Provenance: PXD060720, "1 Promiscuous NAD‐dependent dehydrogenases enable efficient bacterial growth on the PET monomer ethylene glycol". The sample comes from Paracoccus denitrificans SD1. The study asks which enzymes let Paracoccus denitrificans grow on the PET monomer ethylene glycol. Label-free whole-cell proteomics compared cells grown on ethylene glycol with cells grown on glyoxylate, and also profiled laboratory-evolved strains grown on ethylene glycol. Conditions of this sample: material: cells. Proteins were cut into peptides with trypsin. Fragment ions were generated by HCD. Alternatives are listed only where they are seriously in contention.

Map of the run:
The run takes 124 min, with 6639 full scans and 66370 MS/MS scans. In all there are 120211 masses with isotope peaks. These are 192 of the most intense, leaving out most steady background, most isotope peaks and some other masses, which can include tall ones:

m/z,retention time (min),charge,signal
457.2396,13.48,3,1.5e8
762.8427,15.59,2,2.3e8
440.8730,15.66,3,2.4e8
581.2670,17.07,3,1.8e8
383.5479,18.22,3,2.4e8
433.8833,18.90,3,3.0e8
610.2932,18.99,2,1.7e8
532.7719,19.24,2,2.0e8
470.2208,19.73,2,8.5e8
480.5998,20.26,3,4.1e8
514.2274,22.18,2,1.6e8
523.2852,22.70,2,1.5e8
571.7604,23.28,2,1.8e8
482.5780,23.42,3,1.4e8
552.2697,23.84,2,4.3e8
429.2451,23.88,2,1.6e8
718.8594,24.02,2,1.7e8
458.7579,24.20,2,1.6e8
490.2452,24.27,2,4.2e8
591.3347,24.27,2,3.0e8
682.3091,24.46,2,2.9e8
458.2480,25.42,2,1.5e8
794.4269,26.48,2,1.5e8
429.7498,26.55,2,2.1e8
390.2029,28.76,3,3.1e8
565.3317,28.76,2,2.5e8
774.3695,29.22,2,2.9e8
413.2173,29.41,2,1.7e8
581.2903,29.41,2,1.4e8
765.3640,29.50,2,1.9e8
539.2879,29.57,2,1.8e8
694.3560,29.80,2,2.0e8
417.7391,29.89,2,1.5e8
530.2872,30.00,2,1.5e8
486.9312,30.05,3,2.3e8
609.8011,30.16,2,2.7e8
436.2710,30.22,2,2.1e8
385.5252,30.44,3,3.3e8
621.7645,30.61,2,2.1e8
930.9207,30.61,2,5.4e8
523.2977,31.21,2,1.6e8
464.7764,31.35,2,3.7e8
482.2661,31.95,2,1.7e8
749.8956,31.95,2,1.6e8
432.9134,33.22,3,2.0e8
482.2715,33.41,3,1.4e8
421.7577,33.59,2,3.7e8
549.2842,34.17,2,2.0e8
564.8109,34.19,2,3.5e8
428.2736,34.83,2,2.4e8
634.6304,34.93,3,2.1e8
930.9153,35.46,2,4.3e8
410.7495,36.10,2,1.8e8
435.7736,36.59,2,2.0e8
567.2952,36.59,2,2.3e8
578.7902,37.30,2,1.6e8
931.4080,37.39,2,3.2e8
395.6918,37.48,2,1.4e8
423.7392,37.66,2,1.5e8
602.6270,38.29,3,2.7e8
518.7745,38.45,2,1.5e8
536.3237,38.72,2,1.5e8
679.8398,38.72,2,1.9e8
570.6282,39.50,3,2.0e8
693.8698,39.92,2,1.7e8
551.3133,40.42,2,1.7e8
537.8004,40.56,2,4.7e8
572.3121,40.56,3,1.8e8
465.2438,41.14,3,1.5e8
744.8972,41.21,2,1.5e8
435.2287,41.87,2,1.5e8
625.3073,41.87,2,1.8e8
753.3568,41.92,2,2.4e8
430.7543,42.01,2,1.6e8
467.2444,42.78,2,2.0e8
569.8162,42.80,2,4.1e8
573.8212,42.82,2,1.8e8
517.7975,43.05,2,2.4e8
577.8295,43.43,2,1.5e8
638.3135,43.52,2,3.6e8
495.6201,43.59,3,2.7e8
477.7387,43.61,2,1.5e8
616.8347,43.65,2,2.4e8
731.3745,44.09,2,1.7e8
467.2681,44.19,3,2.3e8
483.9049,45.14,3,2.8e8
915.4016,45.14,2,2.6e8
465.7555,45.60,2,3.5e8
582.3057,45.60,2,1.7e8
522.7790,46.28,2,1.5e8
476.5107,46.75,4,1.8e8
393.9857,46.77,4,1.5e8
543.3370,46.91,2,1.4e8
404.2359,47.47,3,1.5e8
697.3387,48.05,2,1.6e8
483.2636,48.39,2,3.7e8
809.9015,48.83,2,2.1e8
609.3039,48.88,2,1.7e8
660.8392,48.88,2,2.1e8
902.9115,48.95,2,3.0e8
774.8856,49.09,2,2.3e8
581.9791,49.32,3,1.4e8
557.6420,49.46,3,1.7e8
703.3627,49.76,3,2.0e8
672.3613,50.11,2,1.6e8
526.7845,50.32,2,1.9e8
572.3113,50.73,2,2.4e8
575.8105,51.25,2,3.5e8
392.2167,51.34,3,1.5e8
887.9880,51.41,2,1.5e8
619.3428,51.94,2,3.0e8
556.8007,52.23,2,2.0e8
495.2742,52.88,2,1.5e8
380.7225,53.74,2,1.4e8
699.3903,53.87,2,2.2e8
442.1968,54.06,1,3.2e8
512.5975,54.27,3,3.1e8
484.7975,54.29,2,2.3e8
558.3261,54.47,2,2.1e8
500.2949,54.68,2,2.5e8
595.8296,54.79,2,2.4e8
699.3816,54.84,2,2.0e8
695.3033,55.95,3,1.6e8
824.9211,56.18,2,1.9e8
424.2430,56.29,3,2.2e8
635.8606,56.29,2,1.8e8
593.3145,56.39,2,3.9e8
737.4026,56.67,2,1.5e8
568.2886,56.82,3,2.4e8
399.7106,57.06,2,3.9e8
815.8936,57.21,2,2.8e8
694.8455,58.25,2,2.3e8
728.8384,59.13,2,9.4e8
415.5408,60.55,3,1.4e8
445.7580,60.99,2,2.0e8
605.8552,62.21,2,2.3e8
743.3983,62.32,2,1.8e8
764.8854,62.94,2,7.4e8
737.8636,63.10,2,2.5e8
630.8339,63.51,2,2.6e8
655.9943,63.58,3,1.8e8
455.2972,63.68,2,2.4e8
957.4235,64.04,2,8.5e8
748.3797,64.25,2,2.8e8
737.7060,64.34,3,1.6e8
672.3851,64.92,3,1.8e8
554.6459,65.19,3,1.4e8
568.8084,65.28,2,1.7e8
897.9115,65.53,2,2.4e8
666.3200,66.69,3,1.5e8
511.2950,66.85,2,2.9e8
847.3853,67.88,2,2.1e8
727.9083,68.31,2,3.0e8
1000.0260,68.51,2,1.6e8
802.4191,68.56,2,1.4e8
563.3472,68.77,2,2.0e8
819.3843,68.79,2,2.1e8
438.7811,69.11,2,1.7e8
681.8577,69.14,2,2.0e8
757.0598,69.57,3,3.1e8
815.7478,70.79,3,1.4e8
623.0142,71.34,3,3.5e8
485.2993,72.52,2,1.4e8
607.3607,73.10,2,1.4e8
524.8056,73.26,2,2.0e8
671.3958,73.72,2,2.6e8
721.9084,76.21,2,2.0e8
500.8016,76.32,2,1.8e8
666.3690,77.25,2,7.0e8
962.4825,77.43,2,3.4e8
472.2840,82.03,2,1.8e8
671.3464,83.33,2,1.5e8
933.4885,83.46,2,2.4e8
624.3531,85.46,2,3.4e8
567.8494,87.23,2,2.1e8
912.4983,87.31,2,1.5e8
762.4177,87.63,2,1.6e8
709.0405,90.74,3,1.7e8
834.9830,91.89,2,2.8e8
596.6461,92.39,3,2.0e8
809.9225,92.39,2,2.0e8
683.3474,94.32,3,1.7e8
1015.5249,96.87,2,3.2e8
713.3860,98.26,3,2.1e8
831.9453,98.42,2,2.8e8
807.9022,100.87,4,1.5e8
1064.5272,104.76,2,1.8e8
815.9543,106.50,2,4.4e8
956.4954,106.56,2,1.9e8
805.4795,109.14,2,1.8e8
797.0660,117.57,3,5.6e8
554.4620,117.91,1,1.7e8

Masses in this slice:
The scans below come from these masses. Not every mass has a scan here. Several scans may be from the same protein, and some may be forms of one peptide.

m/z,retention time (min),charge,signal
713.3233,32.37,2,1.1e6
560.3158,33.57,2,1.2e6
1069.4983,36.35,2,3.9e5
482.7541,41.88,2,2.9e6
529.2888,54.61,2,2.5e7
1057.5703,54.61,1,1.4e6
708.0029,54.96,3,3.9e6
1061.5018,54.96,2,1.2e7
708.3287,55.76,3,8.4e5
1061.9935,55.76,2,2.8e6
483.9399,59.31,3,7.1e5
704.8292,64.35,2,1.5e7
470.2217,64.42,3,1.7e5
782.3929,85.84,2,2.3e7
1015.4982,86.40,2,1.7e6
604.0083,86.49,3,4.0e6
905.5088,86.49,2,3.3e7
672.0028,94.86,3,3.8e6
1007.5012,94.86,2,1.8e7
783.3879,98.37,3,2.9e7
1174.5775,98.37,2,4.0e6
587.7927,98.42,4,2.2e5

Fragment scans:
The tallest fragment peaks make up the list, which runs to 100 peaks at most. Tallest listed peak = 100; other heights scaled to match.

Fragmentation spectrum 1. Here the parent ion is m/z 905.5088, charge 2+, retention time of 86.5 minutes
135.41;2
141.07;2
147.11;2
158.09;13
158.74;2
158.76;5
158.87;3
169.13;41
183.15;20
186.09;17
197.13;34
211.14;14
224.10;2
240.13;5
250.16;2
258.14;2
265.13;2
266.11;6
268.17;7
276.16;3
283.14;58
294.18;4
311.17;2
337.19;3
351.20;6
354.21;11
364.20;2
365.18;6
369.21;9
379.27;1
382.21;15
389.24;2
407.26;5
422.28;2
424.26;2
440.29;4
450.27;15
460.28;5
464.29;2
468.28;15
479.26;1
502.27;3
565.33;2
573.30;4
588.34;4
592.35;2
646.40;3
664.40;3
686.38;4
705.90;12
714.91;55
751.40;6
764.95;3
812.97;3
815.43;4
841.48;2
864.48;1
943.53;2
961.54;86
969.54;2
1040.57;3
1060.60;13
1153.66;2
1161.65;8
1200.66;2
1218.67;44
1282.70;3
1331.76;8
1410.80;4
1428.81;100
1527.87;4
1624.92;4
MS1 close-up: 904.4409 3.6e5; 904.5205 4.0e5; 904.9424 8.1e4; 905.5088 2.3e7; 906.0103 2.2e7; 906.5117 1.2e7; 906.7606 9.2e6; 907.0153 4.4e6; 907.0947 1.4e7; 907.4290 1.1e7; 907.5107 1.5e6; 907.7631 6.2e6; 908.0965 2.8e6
Interpreted peaks: y13 1428.81, y8 961.54, b3 283.14, y13^2 714.91, y11 1218.67, internal-PV-28 169.13, internal-PV 197.13, internal-PI-28 183.15, b2 186.09, b4 382.21, internal-PIGTV 468.28, internal-PI 211.14, a2 158.09, y9 1060.60, y13-18^2 705.90, a4 354.21, internal-PIGT 369.21, y10 1161.65, y12 1331.76, internal-APV 268.17, b4-17 365.18, b3-17 266.11, y6 751.40, internal-PVPI 407.26, y4 460.28, y5 588.34, internal-PLYQAL 686.38, y13-18 1410.80, y14 1527.87, y15 1624.92, internal-PLYQA 573.30, internal-PVP 294.18, y15^2 812.97, internal-PLYQ 502.27, y2 276.16, y3 389.24, b6 592.35, b3-18 265.13, y8-18 943.53, y11-18 1200.66, internal-PVPIGT 565.33, internal-PVPIG 464.29, y1 147.11, b4-18 364.20, y2-18 258.14, y7 864.48, b5 479.26
Peptide matches:
#1 NAPVPIGTVPLYQALEK, 99%
From: Phosphomethylpyrimidine synthase (thiC, A1B684)

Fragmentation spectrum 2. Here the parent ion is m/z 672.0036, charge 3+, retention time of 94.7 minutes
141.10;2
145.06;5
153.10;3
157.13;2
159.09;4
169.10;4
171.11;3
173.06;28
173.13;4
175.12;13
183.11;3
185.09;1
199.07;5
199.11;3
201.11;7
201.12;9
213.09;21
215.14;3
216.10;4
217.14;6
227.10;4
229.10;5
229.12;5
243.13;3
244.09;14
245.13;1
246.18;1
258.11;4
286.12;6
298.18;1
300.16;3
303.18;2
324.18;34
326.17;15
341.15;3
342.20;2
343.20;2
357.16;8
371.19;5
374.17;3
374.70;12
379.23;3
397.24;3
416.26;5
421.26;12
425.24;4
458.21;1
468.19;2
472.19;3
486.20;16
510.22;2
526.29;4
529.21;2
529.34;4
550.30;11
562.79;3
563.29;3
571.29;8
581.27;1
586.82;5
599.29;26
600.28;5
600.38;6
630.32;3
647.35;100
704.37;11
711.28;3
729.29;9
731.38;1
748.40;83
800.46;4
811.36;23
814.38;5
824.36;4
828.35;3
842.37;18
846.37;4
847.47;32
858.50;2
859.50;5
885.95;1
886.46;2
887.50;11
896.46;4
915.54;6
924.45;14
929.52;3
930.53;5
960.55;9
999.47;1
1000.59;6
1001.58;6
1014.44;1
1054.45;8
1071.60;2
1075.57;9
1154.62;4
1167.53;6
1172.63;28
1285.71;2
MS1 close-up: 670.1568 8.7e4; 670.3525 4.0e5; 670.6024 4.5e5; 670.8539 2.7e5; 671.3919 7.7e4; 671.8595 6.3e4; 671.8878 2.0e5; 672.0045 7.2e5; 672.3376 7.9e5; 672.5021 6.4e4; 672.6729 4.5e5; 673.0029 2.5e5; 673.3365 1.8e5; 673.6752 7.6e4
Interpreted peaks: y5 647.35, y6 748.40, y5^2 324.18, y7 847.47, b2 173.06, y10 1172.63, internal-PMGAEL 599.29, internal-PD 213.09, b9 842.37, internal-PMGAE 486.20, internal-LPD 326.17, b3 244.09, y1 175.12, y3 421.26, y6^2 374.70, y4 550.30, internal-VT 201.12, y8 960.55, y9 1075.57, b8 729.29, b11 1054.45, internal-GAPM 357.16, internal-PM-28 201.11, b12 1167.53, internal-PMG 286.12, internal-GAEL 371.19, internal-DL 229.12, a9 814.38, internal-PM 229.10, y10^2 586.82, a2 145.06, internal-VT-28 173.13, internal-GAE 258.11, a3 216.10, internal-PDLVT 526.29, internal-PE 227.10, internal-AP 169.10, b9-18 824.36, y10-18 1154.62, internal-PDLV 425.24, internal-PEF 374.17, b8-18 711.28, y5-17 630.32, b5 472.19, internal-TP-28 171.11, internal-TP 199.11, b4 341.15, internal-EL-28 215.14, internal-EL 243.13, internal-VT-18 183.11, y16^2 13C 886.46, b6 529.21, internal-AP-28 141.10, y11 1285.71, internal-PD-28 185.09, internal-VTP 298.18, y16^2 885.95
Peptide matches:
#1 DGAPMGAELPDLVTPEFVR, 99%
From: Phosphomethylpyrimidine synthase (thiC, A1B684)
Probably co-isolated: QSESLDWPALSEAALLQR (3+), giving y2 303.18, y3 416.26, y4 529.34, y5 600.38, y7 800.46, b7 846.37, y8 887.50

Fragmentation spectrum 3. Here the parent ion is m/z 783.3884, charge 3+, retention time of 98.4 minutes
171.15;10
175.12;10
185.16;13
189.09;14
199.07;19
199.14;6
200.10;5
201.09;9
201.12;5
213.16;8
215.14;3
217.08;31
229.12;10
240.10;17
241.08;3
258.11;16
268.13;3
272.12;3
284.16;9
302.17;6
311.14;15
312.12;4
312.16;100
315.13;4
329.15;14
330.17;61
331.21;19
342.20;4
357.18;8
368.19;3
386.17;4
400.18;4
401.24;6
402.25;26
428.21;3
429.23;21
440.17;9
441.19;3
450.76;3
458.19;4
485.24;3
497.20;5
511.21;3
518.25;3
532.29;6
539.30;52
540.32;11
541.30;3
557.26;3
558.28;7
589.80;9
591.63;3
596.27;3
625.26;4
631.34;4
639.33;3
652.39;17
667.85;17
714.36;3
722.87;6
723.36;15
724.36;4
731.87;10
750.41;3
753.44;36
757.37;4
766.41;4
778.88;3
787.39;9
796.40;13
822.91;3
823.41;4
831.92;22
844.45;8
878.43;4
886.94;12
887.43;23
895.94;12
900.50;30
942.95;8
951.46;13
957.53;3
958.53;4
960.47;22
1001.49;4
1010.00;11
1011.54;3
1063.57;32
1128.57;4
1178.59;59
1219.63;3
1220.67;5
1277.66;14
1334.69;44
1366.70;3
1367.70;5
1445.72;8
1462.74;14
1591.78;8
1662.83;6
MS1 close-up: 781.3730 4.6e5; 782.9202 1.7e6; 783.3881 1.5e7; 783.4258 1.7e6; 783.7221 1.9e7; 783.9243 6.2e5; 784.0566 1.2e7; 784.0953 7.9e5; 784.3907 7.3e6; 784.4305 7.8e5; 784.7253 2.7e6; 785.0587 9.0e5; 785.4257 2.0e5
Interpreted peaks: b3-18 312.16, b3 330.17, y10 1178.59, y5 539.30, y12 1334.69, y7 753.44, y9 1063.57, b2 217.08, y8 900.50, y4 402.25, y16-17^2 887.43, y17^2 960.47, y15^2 831.92, b4 429.23, b2-18 199.07, y3 331.21, y12^2 667.85, y6 652.39, internal-EQ-18 240.10, internal-EQ 258.11, internal-EQA-18 311.14, y13-17^2 723.36, a2 189.09, internal-EQA 329.15, y13 1462.74, y11 1277.66, y17-18^2 951.46, y14^2 796.40, internal-LV-28 185.16, y16-18^2 886.94, y16^2 895.94, y18^2 1010.00, y13^2 731.87, internal-VE 229.12, y1 175.12, internal-AE 201.09, y14-18^2 787.39, y10^2 589.80, internal-VEQ 357.18, y14 1591.78, internal-LV 213.16, y13-17 1445.72, b5 558.28, a4 401.24, y15 1662.83, y9^2 532.29, y13-18^2 722.87, a3 302.17, internal-VE-28 201.12, internal-QA 200.10, y15-18^2 13C 823.41, internal-EQAE 458.19, y18-17^2 1001.49, internal-QGVD 400.18, b7 757.37, internal-EQG 315.13, internal-AEQG 386.17, internal-LVE 342.20, y8^2 450.76, y11^2 639.33, internal-TL 215.14, y15-18^2 822.91, internal-VEQA 428.21, internal-GVD 272.12
Peptide matches:
#1 DTLVEQAEQGVDYFTIHAGVR, 99%
From: Phosphomethylpyrimidine synthase (thiC, A1B684)
Probably co-isolated: VVFDFINVIQGDAK (2+), giving b2 199.14, y5 518.25, y6 631.34, y8 844.45, y9 957.53, y11 1219.63, y12 1366.70

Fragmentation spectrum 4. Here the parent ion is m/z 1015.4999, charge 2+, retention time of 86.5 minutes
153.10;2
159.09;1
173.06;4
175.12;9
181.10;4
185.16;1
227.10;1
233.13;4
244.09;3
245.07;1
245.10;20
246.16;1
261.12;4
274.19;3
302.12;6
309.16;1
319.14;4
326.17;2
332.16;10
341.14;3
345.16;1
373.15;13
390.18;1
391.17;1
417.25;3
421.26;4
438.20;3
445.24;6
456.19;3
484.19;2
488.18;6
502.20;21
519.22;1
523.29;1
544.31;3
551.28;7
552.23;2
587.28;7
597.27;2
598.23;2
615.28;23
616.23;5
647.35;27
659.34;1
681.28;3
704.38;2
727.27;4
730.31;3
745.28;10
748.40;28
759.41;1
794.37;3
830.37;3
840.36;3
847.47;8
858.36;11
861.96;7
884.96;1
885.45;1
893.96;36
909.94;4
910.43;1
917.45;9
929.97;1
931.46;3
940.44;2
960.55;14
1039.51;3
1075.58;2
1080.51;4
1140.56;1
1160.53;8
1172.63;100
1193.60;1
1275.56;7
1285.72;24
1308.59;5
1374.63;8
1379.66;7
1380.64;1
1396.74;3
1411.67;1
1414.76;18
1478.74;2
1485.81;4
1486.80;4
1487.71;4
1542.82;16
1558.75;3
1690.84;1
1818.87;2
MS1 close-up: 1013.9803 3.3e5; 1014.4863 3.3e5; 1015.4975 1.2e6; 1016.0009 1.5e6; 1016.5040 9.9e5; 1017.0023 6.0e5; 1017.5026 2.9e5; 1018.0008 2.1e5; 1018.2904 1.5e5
Compared with scan 2, the neutral mass is about 16.00 Da heavier. Recurring here: scan 2's y3, y5, y6, y7, y8, y9, y10 and y11. Shifted by that mass, divided by the ion's charge: scan 2's b5 to 488.18, b8 to 745.28, b9 to 858.36, y16^2 to 893.96.
Interpreted peaks: y10 1172.63, y16^2 893.96, y6 748.40, y5 647.35, y11 1285.72, internal-PM(ox)GAEL 615.28, internal-PM(ox)GAE 502.20, internal-PM(ox) 245.10, y12 1414.76, y14 1542.82, y8 960.55, internal-GAPM(ox) 373.15, b9 858.36, b8 745.28, y1 175.12, y7 847.47, y16-64^2 861.96, internal-PM(ox)G 302.12, b5 488.18, b8-18 727.27, y3 421.26, b2 173.06, b9-18 840.36, b9-64 794.37, b3 244.09, a9 830.37, b8-64 681.28, y12-18 1396.74, y2 274.19, b4 341.14, internal-LPD 326.17, b7-18 598.23, y9 1075.58, internal-PE 227.10
Peptide matches:
#1 DGAPM(ox)GAELPDLVTPEFVR, 99%
From: Phosphomethylpyrimidine synthase (thiC, A1B684)
Probably co-isolated: VGLGPEVADLYPAELSGGMR (2+), giving y9 917.45, y10 1080.51, y11 1193.60, y13 1379.66, y14 1478.74

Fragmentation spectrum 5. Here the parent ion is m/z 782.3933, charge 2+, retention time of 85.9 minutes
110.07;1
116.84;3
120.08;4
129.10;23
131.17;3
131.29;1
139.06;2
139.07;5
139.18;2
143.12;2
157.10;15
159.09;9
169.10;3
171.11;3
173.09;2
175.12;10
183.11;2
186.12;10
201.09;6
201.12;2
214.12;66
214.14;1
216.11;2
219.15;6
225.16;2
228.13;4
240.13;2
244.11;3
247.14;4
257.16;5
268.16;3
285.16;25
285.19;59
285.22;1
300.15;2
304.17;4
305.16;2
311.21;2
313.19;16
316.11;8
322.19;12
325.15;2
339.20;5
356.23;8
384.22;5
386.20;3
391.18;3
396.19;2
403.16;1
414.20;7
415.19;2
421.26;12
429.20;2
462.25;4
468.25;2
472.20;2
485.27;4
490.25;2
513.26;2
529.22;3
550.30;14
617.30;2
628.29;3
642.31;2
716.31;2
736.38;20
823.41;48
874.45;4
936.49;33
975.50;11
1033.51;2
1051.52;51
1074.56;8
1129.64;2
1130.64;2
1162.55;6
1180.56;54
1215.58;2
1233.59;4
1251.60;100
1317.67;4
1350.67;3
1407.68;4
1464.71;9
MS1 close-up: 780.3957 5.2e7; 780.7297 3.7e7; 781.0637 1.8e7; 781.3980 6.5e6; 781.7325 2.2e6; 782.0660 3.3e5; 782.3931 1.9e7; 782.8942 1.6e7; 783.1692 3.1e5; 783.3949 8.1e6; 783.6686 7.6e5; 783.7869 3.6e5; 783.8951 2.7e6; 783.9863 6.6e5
Interpreted peaks: y10 1251.60, b3 214.12, a4 285.19, y9 1180.56, y8 1051.52, y6 823.41, y7 936.49, internal-GGVA 285.16, a2 129.10, y5 736.38, b4 313.19, b2 157.10, y4 550.30, y2 322.19, y3 421.26, a3 186.12, y1 175.12, imm(W) 159.09, y13 1464.71, internal-AED 316.11, a5 356.23, internal-AE 201.09, internal-VF-28 219.15, y9-18 1162.55, b5 384.22, imm(F) 120.08, y10-18 1233.59, internal-GVA 228.13, y12 1407.68, internal-VF 247.14, a6 485.27, b7 628.29, y11 1350.67, internal-VA 171.11, internal-AE-28 173.09, internal-VA-28 143.12, b6 513.26, internal-VAE 300.15, internal-AEDL 429.20, y2-17 305.16, y8-18 1033.51, y10-18^2 617.30, internal-LS-18 183.11, internal-LS 201.12, internal-SWE 403.16
Peptide matches:
#1 VGGVAEDLSWEVFR, 99%
From: Phosphomethylpyrimidine synthase (thiC, A1B684)

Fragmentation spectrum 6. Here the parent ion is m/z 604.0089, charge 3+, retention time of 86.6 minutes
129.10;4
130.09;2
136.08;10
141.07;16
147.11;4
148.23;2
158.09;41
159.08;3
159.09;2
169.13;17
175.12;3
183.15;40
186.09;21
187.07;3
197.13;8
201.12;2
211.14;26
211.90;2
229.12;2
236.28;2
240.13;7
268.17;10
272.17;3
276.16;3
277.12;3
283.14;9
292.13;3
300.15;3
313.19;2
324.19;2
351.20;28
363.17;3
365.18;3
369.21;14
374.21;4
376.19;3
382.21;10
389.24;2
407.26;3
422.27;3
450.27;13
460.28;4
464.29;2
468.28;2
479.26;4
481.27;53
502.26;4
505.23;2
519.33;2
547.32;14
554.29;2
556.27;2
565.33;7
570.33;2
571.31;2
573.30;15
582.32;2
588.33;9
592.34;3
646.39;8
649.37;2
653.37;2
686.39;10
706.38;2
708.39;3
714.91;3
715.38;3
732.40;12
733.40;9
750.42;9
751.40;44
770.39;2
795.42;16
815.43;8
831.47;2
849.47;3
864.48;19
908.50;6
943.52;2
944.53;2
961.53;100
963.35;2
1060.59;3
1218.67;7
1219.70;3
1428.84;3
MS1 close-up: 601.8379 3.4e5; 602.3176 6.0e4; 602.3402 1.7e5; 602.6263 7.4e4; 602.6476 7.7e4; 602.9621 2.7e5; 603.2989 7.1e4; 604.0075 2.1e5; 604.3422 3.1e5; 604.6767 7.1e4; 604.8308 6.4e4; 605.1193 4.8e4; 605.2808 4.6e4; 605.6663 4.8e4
Same neutral mass as scan 1, at another charge and at about the same time. The peaks in common include that scan's y3, y4, y5, y6, y7, y8, y11 and y13^2.
Interpreted peaks: y8 961.53, y8^2 481.27, y6 751.40, a2 158.09, internal-PI-28 183.15, internal-PI 211.14, b2 186.09, y7 864.48, internal-PV-28 169.13, internal-GT-18 141.07, internal-PLYQA 573.30, internal-PIGT 369.21, b8-18 732.40, imm(Y) 136.08, internal-APV 268.17, b4 382.21, internal-PLYQAL 686.39, b8 750.42, y5 588.33, b3 283.14, internal-PV 197.13, y11 1218.67, y4 460.28, internal-PLY 374.21, b5 479.26, y1-18 129.10, internal-PLYQ 502.26, y1 147.11, y2 276.16, internal-YQ 292.13, b6 592.34, b4-17 365.18, internal-PVPI 407.26, internal-GT 159.08, y13^2 714.91, internal-YQA 363.17, internal-PIGTV 468.28, y1-17 130.09, internal-PVPIG 464.29, b9-18 831.47, y3 389.24, b7 649.37, y8-18 13C 944.53, y8-18 943.52, y5-18 570.33, y5-17 571.31, internal-TV 201.12, internal-QAL 313.19
Peptide matches:
#1 NAPVPIGTVPLYQALEK, 99%
From: Phosphomethylpyrimidine synthase (thiC, A1B684)

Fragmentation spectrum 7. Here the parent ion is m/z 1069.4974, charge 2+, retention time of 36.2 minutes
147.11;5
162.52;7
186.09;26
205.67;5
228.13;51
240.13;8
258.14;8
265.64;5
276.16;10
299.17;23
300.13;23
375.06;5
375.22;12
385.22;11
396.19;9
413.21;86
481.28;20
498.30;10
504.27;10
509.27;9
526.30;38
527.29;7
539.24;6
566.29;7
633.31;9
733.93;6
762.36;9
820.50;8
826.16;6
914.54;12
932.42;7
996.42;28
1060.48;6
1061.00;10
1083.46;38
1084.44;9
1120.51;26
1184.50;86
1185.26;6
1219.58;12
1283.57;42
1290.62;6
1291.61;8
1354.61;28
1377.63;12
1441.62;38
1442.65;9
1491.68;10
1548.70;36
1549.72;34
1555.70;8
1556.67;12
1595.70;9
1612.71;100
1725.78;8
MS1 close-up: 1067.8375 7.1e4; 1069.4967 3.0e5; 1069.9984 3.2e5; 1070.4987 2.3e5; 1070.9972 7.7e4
Interpreted peaks: y15 1612.71, b4 413.21, y10 1184.50, b2 228.13, y11 1283.57, b5 526.30, y13 1441.62, y9 1083.46, y15-64 1548.70, y8 996.42, y12 1354.61, internal-NA 186.09, y10-64 1120.51, b3 299.17, internal-NAN 300.13, y11-64 1219.58, y3 375.22, y13-64 1377.63, a4 385.22, a5 498.30, y2 276.16, y14-64 1491.68, y4 504.27, parent-17^2 1061.00, y6 762.36, b4-17 396.19, y5 633.31, b5-17 509.27, y15-17 1595.70, y16 1725.78, y14 1555.70, y2-18 258.14, b6-17 566.29, y8-64 932.42, parent-18^2 1060.48, y1 147.11
Peptide matches:
#1 INANIGNSAVTSSM(ox)EEEVEK, 99%
From: Phosphomethylpyrimidine synthase (thiC, A1B684)

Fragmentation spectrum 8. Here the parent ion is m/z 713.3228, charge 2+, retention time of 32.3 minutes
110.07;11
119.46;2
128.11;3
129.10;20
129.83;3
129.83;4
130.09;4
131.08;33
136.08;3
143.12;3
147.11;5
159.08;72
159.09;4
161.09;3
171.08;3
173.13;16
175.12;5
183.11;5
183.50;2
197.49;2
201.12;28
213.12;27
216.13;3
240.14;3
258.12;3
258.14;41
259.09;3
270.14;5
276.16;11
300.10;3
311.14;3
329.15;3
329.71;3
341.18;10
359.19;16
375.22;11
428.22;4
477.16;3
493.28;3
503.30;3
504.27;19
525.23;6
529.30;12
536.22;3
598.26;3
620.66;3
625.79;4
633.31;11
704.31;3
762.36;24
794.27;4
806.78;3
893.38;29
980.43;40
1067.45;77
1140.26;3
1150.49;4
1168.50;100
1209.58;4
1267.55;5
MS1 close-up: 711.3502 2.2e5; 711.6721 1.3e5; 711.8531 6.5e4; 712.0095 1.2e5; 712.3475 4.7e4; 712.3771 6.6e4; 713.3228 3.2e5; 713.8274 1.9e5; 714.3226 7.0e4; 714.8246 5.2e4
Relative to scan 7, the neutral mass is about 712.35 Da lighter. Recurring here: scan 7's y1, y2, y3, y4, y5 and y6.
Interpreted peaks: y10 1168.50, y9 1067.45, b2 159.08, b3 258.14, y8 980.43, a2 131.08, y7 893.38, internal-VT 201.12, y6 762.36, y1-18 129.10, y4 504.27, internal-VT-28 173.13, b4 359.19, y3 375.22, y5 633.31, y2 276.16, b4-18 341.18, y9-18^2 525.23, y1 147.11, internal-VT-18 183.11, b5-18 428.22, b11 1150.49, y1-17 130.09, b3-18 240.14, internal-EE 259.09
Peptide matches:
#1 SAVTSSMEEEVEK, 99%
From: Phosphomethylpyrimidine synthase (thiC, A1B684)

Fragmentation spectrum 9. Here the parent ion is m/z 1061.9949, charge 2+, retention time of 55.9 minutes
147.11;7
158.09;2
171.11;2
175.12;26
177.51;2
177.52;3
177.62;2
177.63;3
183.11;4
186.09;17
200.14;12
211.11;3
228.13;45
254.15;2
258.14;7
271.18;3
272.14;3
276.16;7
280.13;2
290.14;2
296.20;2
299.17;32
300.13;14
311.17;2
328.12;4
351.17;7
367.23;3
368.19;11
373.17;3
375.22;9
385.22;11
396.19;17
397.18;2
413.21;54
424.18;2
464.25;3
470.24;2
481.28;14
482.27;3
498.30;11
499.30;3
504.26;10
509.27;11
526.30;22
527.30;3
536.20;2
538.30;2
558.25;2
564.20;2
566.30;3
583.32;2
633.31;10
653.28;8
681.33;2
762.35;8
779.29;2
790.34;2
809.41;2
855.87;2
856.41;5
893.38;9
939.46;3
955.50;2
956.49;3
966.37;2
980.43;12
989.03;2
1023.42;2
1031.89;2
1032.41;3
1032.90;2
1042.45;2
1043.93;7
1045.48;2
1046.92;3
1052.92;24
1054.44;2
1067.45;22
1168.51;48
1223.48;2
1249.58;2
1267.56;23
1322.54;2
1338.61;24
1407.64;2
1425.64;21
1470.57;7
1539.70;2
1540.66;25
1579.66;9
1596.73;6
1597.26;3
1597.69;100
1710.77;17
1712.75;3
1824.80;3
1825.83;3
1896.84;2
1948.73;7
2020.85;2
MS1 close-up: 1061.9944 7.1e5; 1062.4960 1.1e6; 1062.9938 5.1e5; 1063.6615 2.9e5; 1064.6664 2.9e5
Compared with scan 7, the neutral mass is about 15.01 Da lighter. Recurring here: scan 7's b4, b5, y1, y2, y3, y4, y5 and y6. Shifted by that mass: that scan's y15 to 1597.69, y16 to 1710.77.
Interpreted peaks: y15 1597.69, b4 413.21, y10 1168.51, b2 228.13, b3 299.17, y14 1540.66, y12 1338.61, y11 1267.56, b5 526.30, y9 1067.45, y13 1425.64, b4-17 396.19, internal-NA 186.09, y16 1710.77, internal-NAN 300.13, y8 980.43, a2 200.14, a5 498.30, a4 385.22, b5-17 509.27, y5 633.31, y4 504.26, y15-18 1579.66, y3 375.22, y6 762.35, y2-18 258.14, y2 276.16, y1 147.11, b9 856.41, y17 1824.80, b2-17 211.11, a3 271.18, b6-17 566.30, internal-IGN(deam)S 373.17, internal-NA-28 158.09, internal-IG 171.11, b6 583.32, y13-18 1407.64, y15-18^2 790.34, b7-17 681.33
Peptide matches:
#1 INANIGN(deam)SAVTSSMEEEVEK, 99%
From: Phosphomethylpyrimidine synthase (thiC, A1B684)

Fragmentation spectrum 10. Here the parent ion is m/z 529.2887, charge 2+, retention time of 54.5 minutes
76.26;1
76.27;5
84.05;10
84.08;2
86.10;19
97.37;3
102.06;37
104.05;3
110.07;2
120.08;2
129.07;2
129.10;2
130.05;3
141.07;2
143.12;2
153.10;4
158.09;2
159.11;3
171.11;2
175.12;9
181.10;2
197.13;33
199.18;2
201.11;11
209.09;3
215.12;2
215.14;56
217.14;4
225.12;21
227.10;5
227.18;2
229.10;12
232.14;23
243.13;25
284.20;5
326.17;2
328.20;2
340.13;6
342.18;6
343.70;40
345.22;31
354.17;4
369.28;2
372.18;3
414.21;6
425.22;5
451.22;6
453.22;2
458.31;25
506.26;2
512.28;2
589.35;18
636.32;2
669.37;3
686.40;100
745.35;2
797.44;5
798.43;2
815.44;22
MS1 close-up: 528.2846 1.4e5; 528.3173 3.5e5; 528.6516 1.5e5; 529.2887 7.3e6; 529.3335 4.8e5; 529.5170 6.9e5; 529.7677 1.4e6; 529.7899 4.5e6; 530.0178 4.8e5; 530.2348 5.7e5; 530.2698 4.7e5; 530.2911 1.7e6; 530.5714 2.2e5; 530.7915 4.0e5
Interpreted peaks: y6 686.40, a2 215.14, y6^2 343.70, a1 102.06, y3 345.22, y4 458.31, b2 243.13, y2 232.14, y7 815.44, b2-18 225.12, imm(L/I) 86.10, y5 589.35, internal-PM 229.10, internal-PM-28 201.11, imm(E-18) 84.05, y1 175.12, b4-18 451.22, internal-PMI 342.18, internal-EP 227.10, y7-18 797.44, internal-IIG 284.20, b3-18 354.17, b3 372.18, internal-EP-18 209.09, imm(M) 104.05, y6-17 669.37, internal-II-28 199.18, internal-IG 171.11, y2-17 215.12, y3-17 328.20, internal-II 227.18, y1-17 158.09, internal-IG-28 143.12
Peptide matches:
#1 ELEPMIIGR, 99%
From: Phosphomethylpyrimidine synthase (thiC, A1B684)

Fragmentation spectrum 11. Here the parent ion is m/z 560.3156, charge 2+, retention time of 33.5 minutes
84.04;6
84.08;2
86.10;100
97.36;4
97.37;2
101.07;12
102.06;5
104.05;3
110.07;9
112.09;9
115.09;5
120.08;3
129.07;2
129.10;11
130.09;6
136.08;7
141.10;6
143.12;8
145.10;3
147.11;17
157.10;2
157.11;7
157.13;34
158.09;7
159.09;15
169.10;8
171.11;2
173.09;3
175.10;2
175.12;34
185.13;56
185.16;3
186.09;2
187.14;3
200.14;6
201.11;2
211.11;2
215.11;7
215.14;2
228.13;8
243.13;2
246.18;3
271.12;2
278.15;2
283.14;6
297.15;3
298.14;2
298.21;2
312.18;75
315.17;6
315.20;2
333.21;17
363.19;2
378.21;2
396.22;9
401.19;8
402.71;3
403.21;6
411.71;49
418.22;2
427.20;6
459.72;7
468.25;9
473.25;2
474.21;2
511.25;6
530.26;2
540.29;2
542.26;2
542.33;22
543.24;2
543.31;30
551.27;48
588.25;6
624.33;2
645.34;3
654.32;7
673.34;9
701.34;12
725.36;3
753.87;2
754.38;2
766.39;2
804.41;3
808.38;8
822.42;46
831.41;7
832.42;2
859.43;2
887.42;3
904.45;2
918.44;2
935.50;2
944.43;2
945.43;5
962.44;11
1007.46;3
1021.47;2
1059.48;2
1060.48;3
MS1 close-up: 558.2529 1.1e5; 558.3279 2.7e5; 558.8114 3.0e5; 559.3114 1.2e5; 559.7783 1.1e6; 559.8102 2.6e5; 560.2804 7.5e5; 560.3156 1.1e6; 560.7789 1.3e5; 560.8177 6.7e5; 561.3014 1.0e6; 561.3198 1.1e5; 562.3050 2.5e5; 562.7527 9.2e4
Interpreted peaks: imm(L/I) 86.10, y2 312.18, b2 185.13, y7^2 411.71, y7 822.42, a2 157.13, y1 175.12, imm(R-17) 112.09, y8^2 468.25, internal-IPAN 396.22, imm(H) 110.07, internal-NI 228.13, internal-PA 169.10, y1-18 157.11, y1-17 158.09, y5 654.32, internal-PA-28 141.10, internal-PANIN(deam) 511.25, internal-PAN 283.14, y7-17^2 403.21, internal-NI-28 200.14, y3 427.20, y6 725.36, b3 298.21, y6^2 363.19, y8 935.50, internal-AN 186.09, y4 540.29
Peptide matches:
#1 AIIPANIN(deam)HR, 99%
From: Phosphomethylpyrimidine synthase (thiC, A1B684)

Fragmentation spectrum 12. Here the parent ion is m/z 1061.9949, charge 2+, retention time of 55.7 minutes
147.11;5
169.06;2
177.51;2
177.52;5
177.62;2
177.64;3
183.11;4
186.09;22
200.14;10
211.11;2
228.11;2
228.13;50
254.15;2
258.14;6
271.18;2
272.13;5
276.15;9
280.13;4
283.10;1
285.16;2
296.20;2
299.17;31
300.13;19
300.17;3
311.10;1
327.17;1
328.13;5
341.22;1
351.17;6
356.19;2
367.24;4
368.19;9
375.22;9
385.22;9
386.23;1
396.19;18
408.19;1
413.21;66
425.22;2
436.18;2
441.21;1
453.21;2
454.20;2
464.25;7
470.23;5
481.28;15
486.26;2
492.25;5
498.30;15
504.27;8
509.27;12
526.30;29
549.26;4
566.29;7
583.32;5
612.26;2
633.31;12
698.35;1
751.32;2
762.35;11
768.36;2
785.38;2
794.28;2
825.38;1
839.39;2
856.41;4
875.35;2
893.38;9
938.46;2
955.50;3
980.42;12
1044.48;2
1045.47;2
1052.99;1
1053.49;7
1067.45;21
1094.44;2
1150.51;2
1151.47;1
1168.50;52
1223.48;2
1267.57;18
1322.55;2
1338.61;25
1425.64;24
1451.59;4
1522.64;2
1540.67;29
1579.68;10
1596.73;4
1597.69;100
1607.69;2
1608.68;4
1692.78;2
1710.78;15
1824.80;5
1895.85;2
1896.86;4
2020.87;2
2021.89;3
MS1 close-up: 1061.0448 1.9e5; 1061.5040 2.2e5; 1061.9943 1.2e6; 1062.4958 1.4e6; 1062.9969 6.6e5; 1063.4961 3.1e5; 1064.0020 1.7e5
Same precursor as scan 9 and at about the same time. Shared peaks include that scan's y10, y11, y12, y13, y14, y15, y16 and y17.
Interpreted peaks: y15 1597.69, b4 413.21, y10 1168.50, b2 228.13, b3 299.17, b5 526.30, y14 1540.67, y12 1338.61, y13 1425.64, internal-NA 186.09, y9 1067.45, internal-NAN 300.13, y11 1267.57, b4-17 396.19, a5 498.30, y16 1710.78, b5-17 509.27, y5 633.31, y8 980.42, y6 762.35, a2 200.14, y15-18 1579.68, a4 385.22, y3 375.22, y2 276.15, y4 504.27, parent-17^2 1053.49, b6-17 566.29, y2-18 258.14, y1 147.11, b6 583.32, y17 1824.80, b9 856.41, b10 955.50, b2-17 211.11, y10-18 1150.51, b8-17 768.36, b8 785.38, internal-ANIG 356.19, b10-17 938.46, y18 1895.85, y14-18 1522.64, y16-18 1692.78, internal-NIG 285.16, b9-17 839.39, a3 271.18, y4-18 486.26, b7 698.35, parent-18^2 1052.99, y10-17 1151.47
Peptide matches:
#1 INANIGN(deam)SAVTSSMEEEVEK, 99%
From: Phosphomethylpyrimidine synthase (thiC, A1B684)

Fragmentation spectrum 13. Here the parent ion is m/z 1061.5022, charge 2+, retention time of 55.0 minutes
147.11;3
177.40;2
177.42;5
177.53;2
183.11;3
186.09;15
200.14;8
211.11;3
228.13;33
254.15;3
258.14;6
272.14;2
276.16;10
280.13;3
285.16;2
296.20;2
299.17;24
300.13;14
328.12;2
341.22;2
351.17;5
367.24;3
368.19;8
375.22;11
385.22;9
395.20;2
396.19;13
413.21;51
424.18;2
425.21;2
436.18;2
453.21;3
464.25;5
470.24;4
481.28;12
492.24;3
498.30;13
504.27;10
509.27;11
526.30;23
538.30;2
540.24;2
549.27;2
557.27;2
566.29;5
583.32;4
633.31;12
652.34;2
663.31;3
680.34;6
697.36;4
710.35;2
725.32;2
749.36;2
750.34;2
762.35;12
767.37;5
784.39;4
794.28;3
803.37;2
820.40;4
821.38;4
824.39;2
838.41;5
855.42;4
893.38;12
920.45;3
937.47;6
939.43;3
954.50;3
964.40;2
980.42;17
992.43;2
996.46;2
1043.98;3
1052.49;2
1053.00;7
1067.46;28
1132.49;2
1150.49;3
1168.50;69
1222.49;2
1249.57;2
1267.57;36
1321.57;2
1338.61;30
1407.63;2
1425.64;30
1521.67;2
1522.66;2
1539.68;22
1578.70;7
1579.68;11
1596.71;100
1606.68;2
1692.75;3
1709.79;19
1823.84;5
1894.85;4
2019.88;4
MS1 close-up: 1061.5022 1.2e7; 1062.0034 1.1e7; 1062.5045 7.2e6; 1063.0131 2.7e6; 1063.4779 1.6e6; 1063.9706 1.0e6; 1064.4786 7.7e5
Compared with scan 9, the neutral mass is about 0.99 Da lighter. Recurring here: scan 9's y5, y6, y8, y9, y10, y11, y12 and y13. Shifted by that mass: scan 9's y14 to 1539.68, y15 to 1596.71, y16 to 1709.79, y17 to 1823.84.
Interpreted peaks: y15 1596.71, y10 1168.50, b4 413.21, y11 1267.57, b2 228.13, y13 1425.64, y12 1338.61, y9 1067.46, b3 299.17, b5 526.30, y14 1539.68, y16 1709.79, y8 980.42, internal-NA 186.09, internal-NAN 300.13, b4-17 396.19, a5 498.30, y5 633.31, y6 762.35, y15-17 1579.68, b5-17 509.27, y3 375.22, y4 504.27, y2 276.16, a4 385.22, a2 200.14, y15-18 1578.70, parent-17^2 1053.00, y2-18 258.14, b7-17 680.34, b10-17 937.47, y17 1823.84, b8-17 767.37, b9-17 838.41, b6-17 566.29, b8 784.39, b7 697.36, b6 583.32, y1 147.11, y10-18 1150.49, y16-17 1692.75, b2-17 211.11, b10 954.50, b4-18 395.20, y14-17 1522.66, parent-18^2 1052.49, y12-17 1321.57, y11-18 1249.57, y14-18 1521.67, y13-18 1407.63, y19-17^2 996.46, internal-NIG 285.16
Peptide matches:
#1 INANIGNSAVTSSMEEEVEK, 99%
From: Phosphomethylpyrimidine synthase (thiC, A1B684)

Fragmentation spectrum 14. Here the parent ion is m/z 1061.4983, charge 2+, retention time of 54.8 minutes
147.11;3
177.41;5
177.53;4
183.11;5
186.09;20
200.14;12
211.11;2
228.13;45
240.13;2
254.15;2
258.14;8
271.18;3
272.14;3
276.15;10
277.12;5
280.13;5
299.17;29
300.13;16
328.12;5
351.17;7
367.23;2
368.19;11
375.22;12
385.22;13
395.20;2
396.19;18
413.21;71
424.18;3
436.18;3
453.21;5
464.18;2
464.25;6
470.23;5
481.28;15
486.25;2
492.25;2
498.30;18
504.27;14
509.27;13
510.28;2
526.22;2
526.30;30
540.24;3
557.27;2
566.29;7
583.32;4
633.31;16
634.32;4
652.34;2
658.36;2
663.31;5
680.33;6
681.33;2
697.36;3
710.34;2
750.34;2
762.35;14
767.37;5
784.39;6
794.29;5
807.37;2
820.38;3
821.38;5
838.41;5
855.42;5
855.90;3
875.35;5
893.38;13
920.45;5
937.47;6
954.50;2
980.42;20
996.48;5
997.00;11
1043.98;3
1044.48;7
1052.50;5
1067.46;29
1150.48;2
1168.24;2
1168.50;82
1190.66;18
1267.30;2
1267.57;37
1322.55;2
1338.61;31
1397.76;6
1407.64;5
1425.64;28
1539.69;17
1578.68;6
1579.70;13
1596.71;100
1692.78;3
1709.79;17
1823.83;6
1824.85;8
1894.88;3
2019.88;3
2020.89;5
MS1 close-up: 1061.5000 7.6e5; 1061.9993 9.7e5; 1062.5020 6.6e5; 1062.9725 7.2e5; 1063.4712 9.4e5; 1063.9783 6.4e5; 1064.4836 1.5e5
The same precursor as scan 13 and at about the same time. Recurring here: scan 13's y10, y11, y12, y13, y14, y15, y16 and y17.
Interpreted peaks: y15 1596.71, y10 1168.50, b4 413.21, b2 228.13, y11 1267.57, y12 1338.61, b5 526.30, y9 1067.46, b3 299.17, y13 1425.64, internal-NA 186.09, y8 980.42, b4-17 396.19, a5 498.30, y16 1709.79, y14 1539.69, y5 633.31, internal-NAN 300.13, y6 762.35, y4 504.27, b5-17 509.27, a4 385.22, y3 375.22, a2 200.14, y2 276.15, y2-18 258.14, b6-17 566.29, b7-17 680.33, b10-17 937.47, y17 1823.83, y15-18 1578.68, b8 784.39, b8-17 767.37, b9-17 838.41, parent-18^2 1052.50, b9 855.42, y13-18 1407.64, b6 583.32, a3 271.18, y16-17 1692.78, b7 697.36, y18 1894.88, y1 147.11, y4-18 486.25, b10 954.50, b4-18 395.20, b2-17 211.11
Peptide matches:
#1 INANIGNSAVTSSMEEEVEK, 98%
From: Phosphomethylpyrimidine synthase (thiC, A1B684)

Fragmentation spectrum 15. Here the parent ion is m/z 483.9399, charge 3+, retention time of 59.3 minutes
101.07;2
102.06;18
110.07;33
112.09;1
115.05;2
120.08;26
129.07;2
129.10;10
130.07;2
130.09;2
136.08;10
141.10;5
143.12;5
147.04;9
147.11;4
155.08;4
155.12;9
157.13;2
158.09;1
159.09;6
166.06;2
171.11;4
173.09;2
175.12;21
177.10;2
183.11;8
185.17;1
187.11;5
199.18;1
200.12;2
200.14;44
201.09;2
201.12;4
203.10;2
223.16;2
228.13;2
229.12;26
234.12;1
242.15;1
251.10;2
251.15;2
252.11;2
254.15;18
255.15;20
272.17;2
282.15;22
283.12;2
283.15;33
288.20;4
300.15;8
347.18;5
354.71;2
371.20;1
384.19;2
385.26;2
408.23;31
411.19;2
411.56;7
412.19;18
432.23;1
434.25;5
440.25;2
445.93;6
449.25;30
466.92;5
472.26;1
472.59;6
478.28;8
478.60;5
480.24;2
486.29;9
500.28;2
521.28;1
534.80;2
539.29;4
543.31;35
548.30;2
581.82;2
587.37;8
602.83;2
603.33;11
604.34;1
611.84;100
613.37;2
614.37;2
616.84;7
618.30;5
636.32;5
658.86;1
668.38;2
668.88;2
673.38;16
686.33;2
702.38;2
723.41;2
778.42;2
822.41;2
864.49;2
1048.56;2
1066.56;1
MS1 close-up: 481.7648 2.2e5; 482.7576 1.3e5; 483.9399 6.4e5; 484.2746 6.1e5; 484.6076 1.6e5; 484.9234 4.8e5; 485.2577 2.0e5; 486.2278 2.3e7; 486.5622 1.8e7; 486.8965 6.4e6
Interpreted peaks: y9^2 611.84, a2 200.14, y8^2 543.31, imm(H) 110.07, y9^3 408.23, y1 175.12, y9-17^2 603.33, y7^2 486.29, y4 587.37, internal-IHNI 478.28, imm(W) 159.09, y10^3 445.93, b3-18 347.18, y2 288.20, y9-18^2 602.83, y10^2 668.38, b2 228.13, y5 702.38, b9^2 581.82, y8-17^2 534.80, b7^2 432.23, y1-17 158.09, imm(R-17) 112.09
Peptide matches:
#1 NIHNIRDWIIR, 99%
From: Phosphomethylpyrimidine synthase (thiC, A1B684)

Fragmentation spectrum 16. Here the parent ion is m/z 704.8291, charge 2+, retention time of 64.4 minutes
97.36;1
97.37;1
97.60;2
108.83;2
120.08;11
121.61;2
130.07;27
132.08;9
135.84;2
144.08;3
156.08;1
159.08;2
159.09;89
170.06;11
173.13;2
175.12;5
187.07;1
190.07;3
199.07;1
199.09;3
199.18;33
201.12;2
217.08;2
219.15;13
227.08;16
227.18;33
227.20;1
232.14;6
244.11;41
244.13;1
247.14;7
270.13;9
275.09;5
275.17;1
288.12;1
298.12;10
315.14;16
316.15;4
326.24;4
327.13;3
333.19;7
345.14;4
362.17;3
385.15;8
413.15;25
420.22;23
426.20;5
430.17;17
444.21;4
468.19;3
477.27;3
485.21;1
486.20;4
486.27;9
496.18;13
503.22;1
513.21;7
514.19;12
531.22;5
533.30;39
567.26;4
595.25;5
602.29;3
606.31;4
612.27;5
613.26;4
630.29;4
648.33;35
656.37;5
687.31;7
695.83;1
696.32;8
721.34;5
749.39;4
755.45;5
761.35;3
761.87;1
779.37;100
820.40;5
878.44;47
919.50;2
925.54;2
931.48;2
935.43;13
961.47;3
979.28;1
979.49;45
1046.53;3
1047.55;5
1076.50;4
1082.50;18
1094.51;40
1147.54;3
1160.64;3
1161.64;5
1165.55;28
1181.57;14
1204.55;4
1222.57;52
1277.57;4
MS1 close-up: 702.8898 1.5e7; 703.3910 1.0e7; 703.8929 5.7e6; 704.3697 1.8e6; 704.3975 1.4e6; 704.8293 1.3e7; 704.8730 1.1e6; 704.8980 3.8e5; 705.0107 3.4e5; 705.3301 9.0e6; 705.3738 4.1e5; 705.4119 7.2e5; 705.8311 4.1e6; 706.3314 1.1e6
Interpreted peaks: y7 779.37, imm(W) 159.09, y12 1222.57, y8 878.44, y9 979.49, b2 244.11, y10 1094.51, y5 533.30, y6 648.33, y11 1165.55, y4 420.22, b4 430.17, b3 315.14, parent-17^2 696.32, b5-18 513.21, y3 333.19, y2 232.14, y1 175.12, b6-18 612.27, b5 531.22, y10-18 1076.50, y6-17^2 316.15, b6 630.29, internal-GADT 345.14, a6 602.29, y7-18 761.35, y11-18 1147.54, y9-18 961.47, internal-TV-28 173.13, internal-DT 217.08, internal-TV 201.12, internal-TG 159.08, parent-18^2 695.83, a5 503.22, internal-AD 187.07, internal-DT-18 199.07, internal-ADT 288.12
Peptide matches:
#1 WGADTVMDLSTGR, 99%
From: Phosphomethylpyrimidine synthase (thiC, A1B684)
Probably co-isolated: LIVFDVDETTGAK (2+), giving b2 227.18, y3 275.17, b3 326.24, y5 477.27, y6 606.31, y7 721.34, y8 820.40, b8 931.48, y9 935.43, y10 1082.50, y11 1181.57

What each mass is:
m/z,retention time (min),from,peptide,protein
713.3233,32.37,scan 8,SAVTSSMEEEVEK,thiC
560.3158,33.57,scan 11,AIIPANIN(deam)HR,thiC
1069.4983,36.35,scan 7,INANIGNSAVTSSM(ox)EEEVEK,thiC
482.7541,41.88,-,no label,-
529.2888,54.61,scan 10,ELEPMIIGR,thiC
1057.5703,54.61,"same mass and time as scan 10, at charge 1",ELEPMIIGR,thiC
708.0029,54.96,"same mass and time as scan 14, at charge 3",INANIGNSAVTSSMEEEVEK,thiC
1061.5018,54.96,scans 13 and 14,INANIGNSAVTSSMEEEVEK,thiC
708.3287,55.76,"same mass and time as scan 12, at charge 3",INANIGN(deam)SAVTSSMEEEVEK,thiC
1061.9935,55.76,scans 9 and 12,INANIGN(deam)SAVTSSMEEEVEK,thiC
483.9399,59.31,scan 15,NIHNIRDWIIR,thiC
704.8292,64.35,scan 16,WGADTVMDLSTGR,thiC
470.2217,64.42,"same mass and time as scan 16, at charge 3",WGADTVMDLSTGR,thiC
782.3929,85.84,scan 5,VGGVAEDLSWEVFR,thiC
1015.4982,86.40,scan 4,DGAPM(ox)GAELPDLVTPEFVR,thiC
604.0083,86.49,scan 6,NAPVPIGTVPLYQALEK,thiC
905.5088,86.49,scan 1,NAPVPIGTVPLYQALEK,thiC
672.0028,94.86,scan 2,DGAPMGAELPDLVTPEFVR,thiC
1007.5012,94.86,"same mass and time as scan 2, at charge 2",DGAPMGAELPDLVTPEFVR,thiC
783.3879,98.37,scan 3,DTLVEQAEQGVDYFTIHAGVR,thiC
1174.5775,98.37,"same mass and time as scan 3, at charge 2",DTLVEQAEQGVDYFTIHAGVR,thiC
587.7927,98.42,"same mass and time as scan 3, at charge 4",DTLVEQAEQGVDYFTIHAGVR,thiC

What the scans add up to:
- Scans 1, 2, 3, 4, 5, 6, 7, 8, 9, 10, 11, 12, 13, 14, 15 and 16: 10 peptides of Phosphomethylpyrimidine synthase (thiC, A1B684). These scans cover residues 152-170, 178-196, 202-221 and 228-303 of its 599 residues.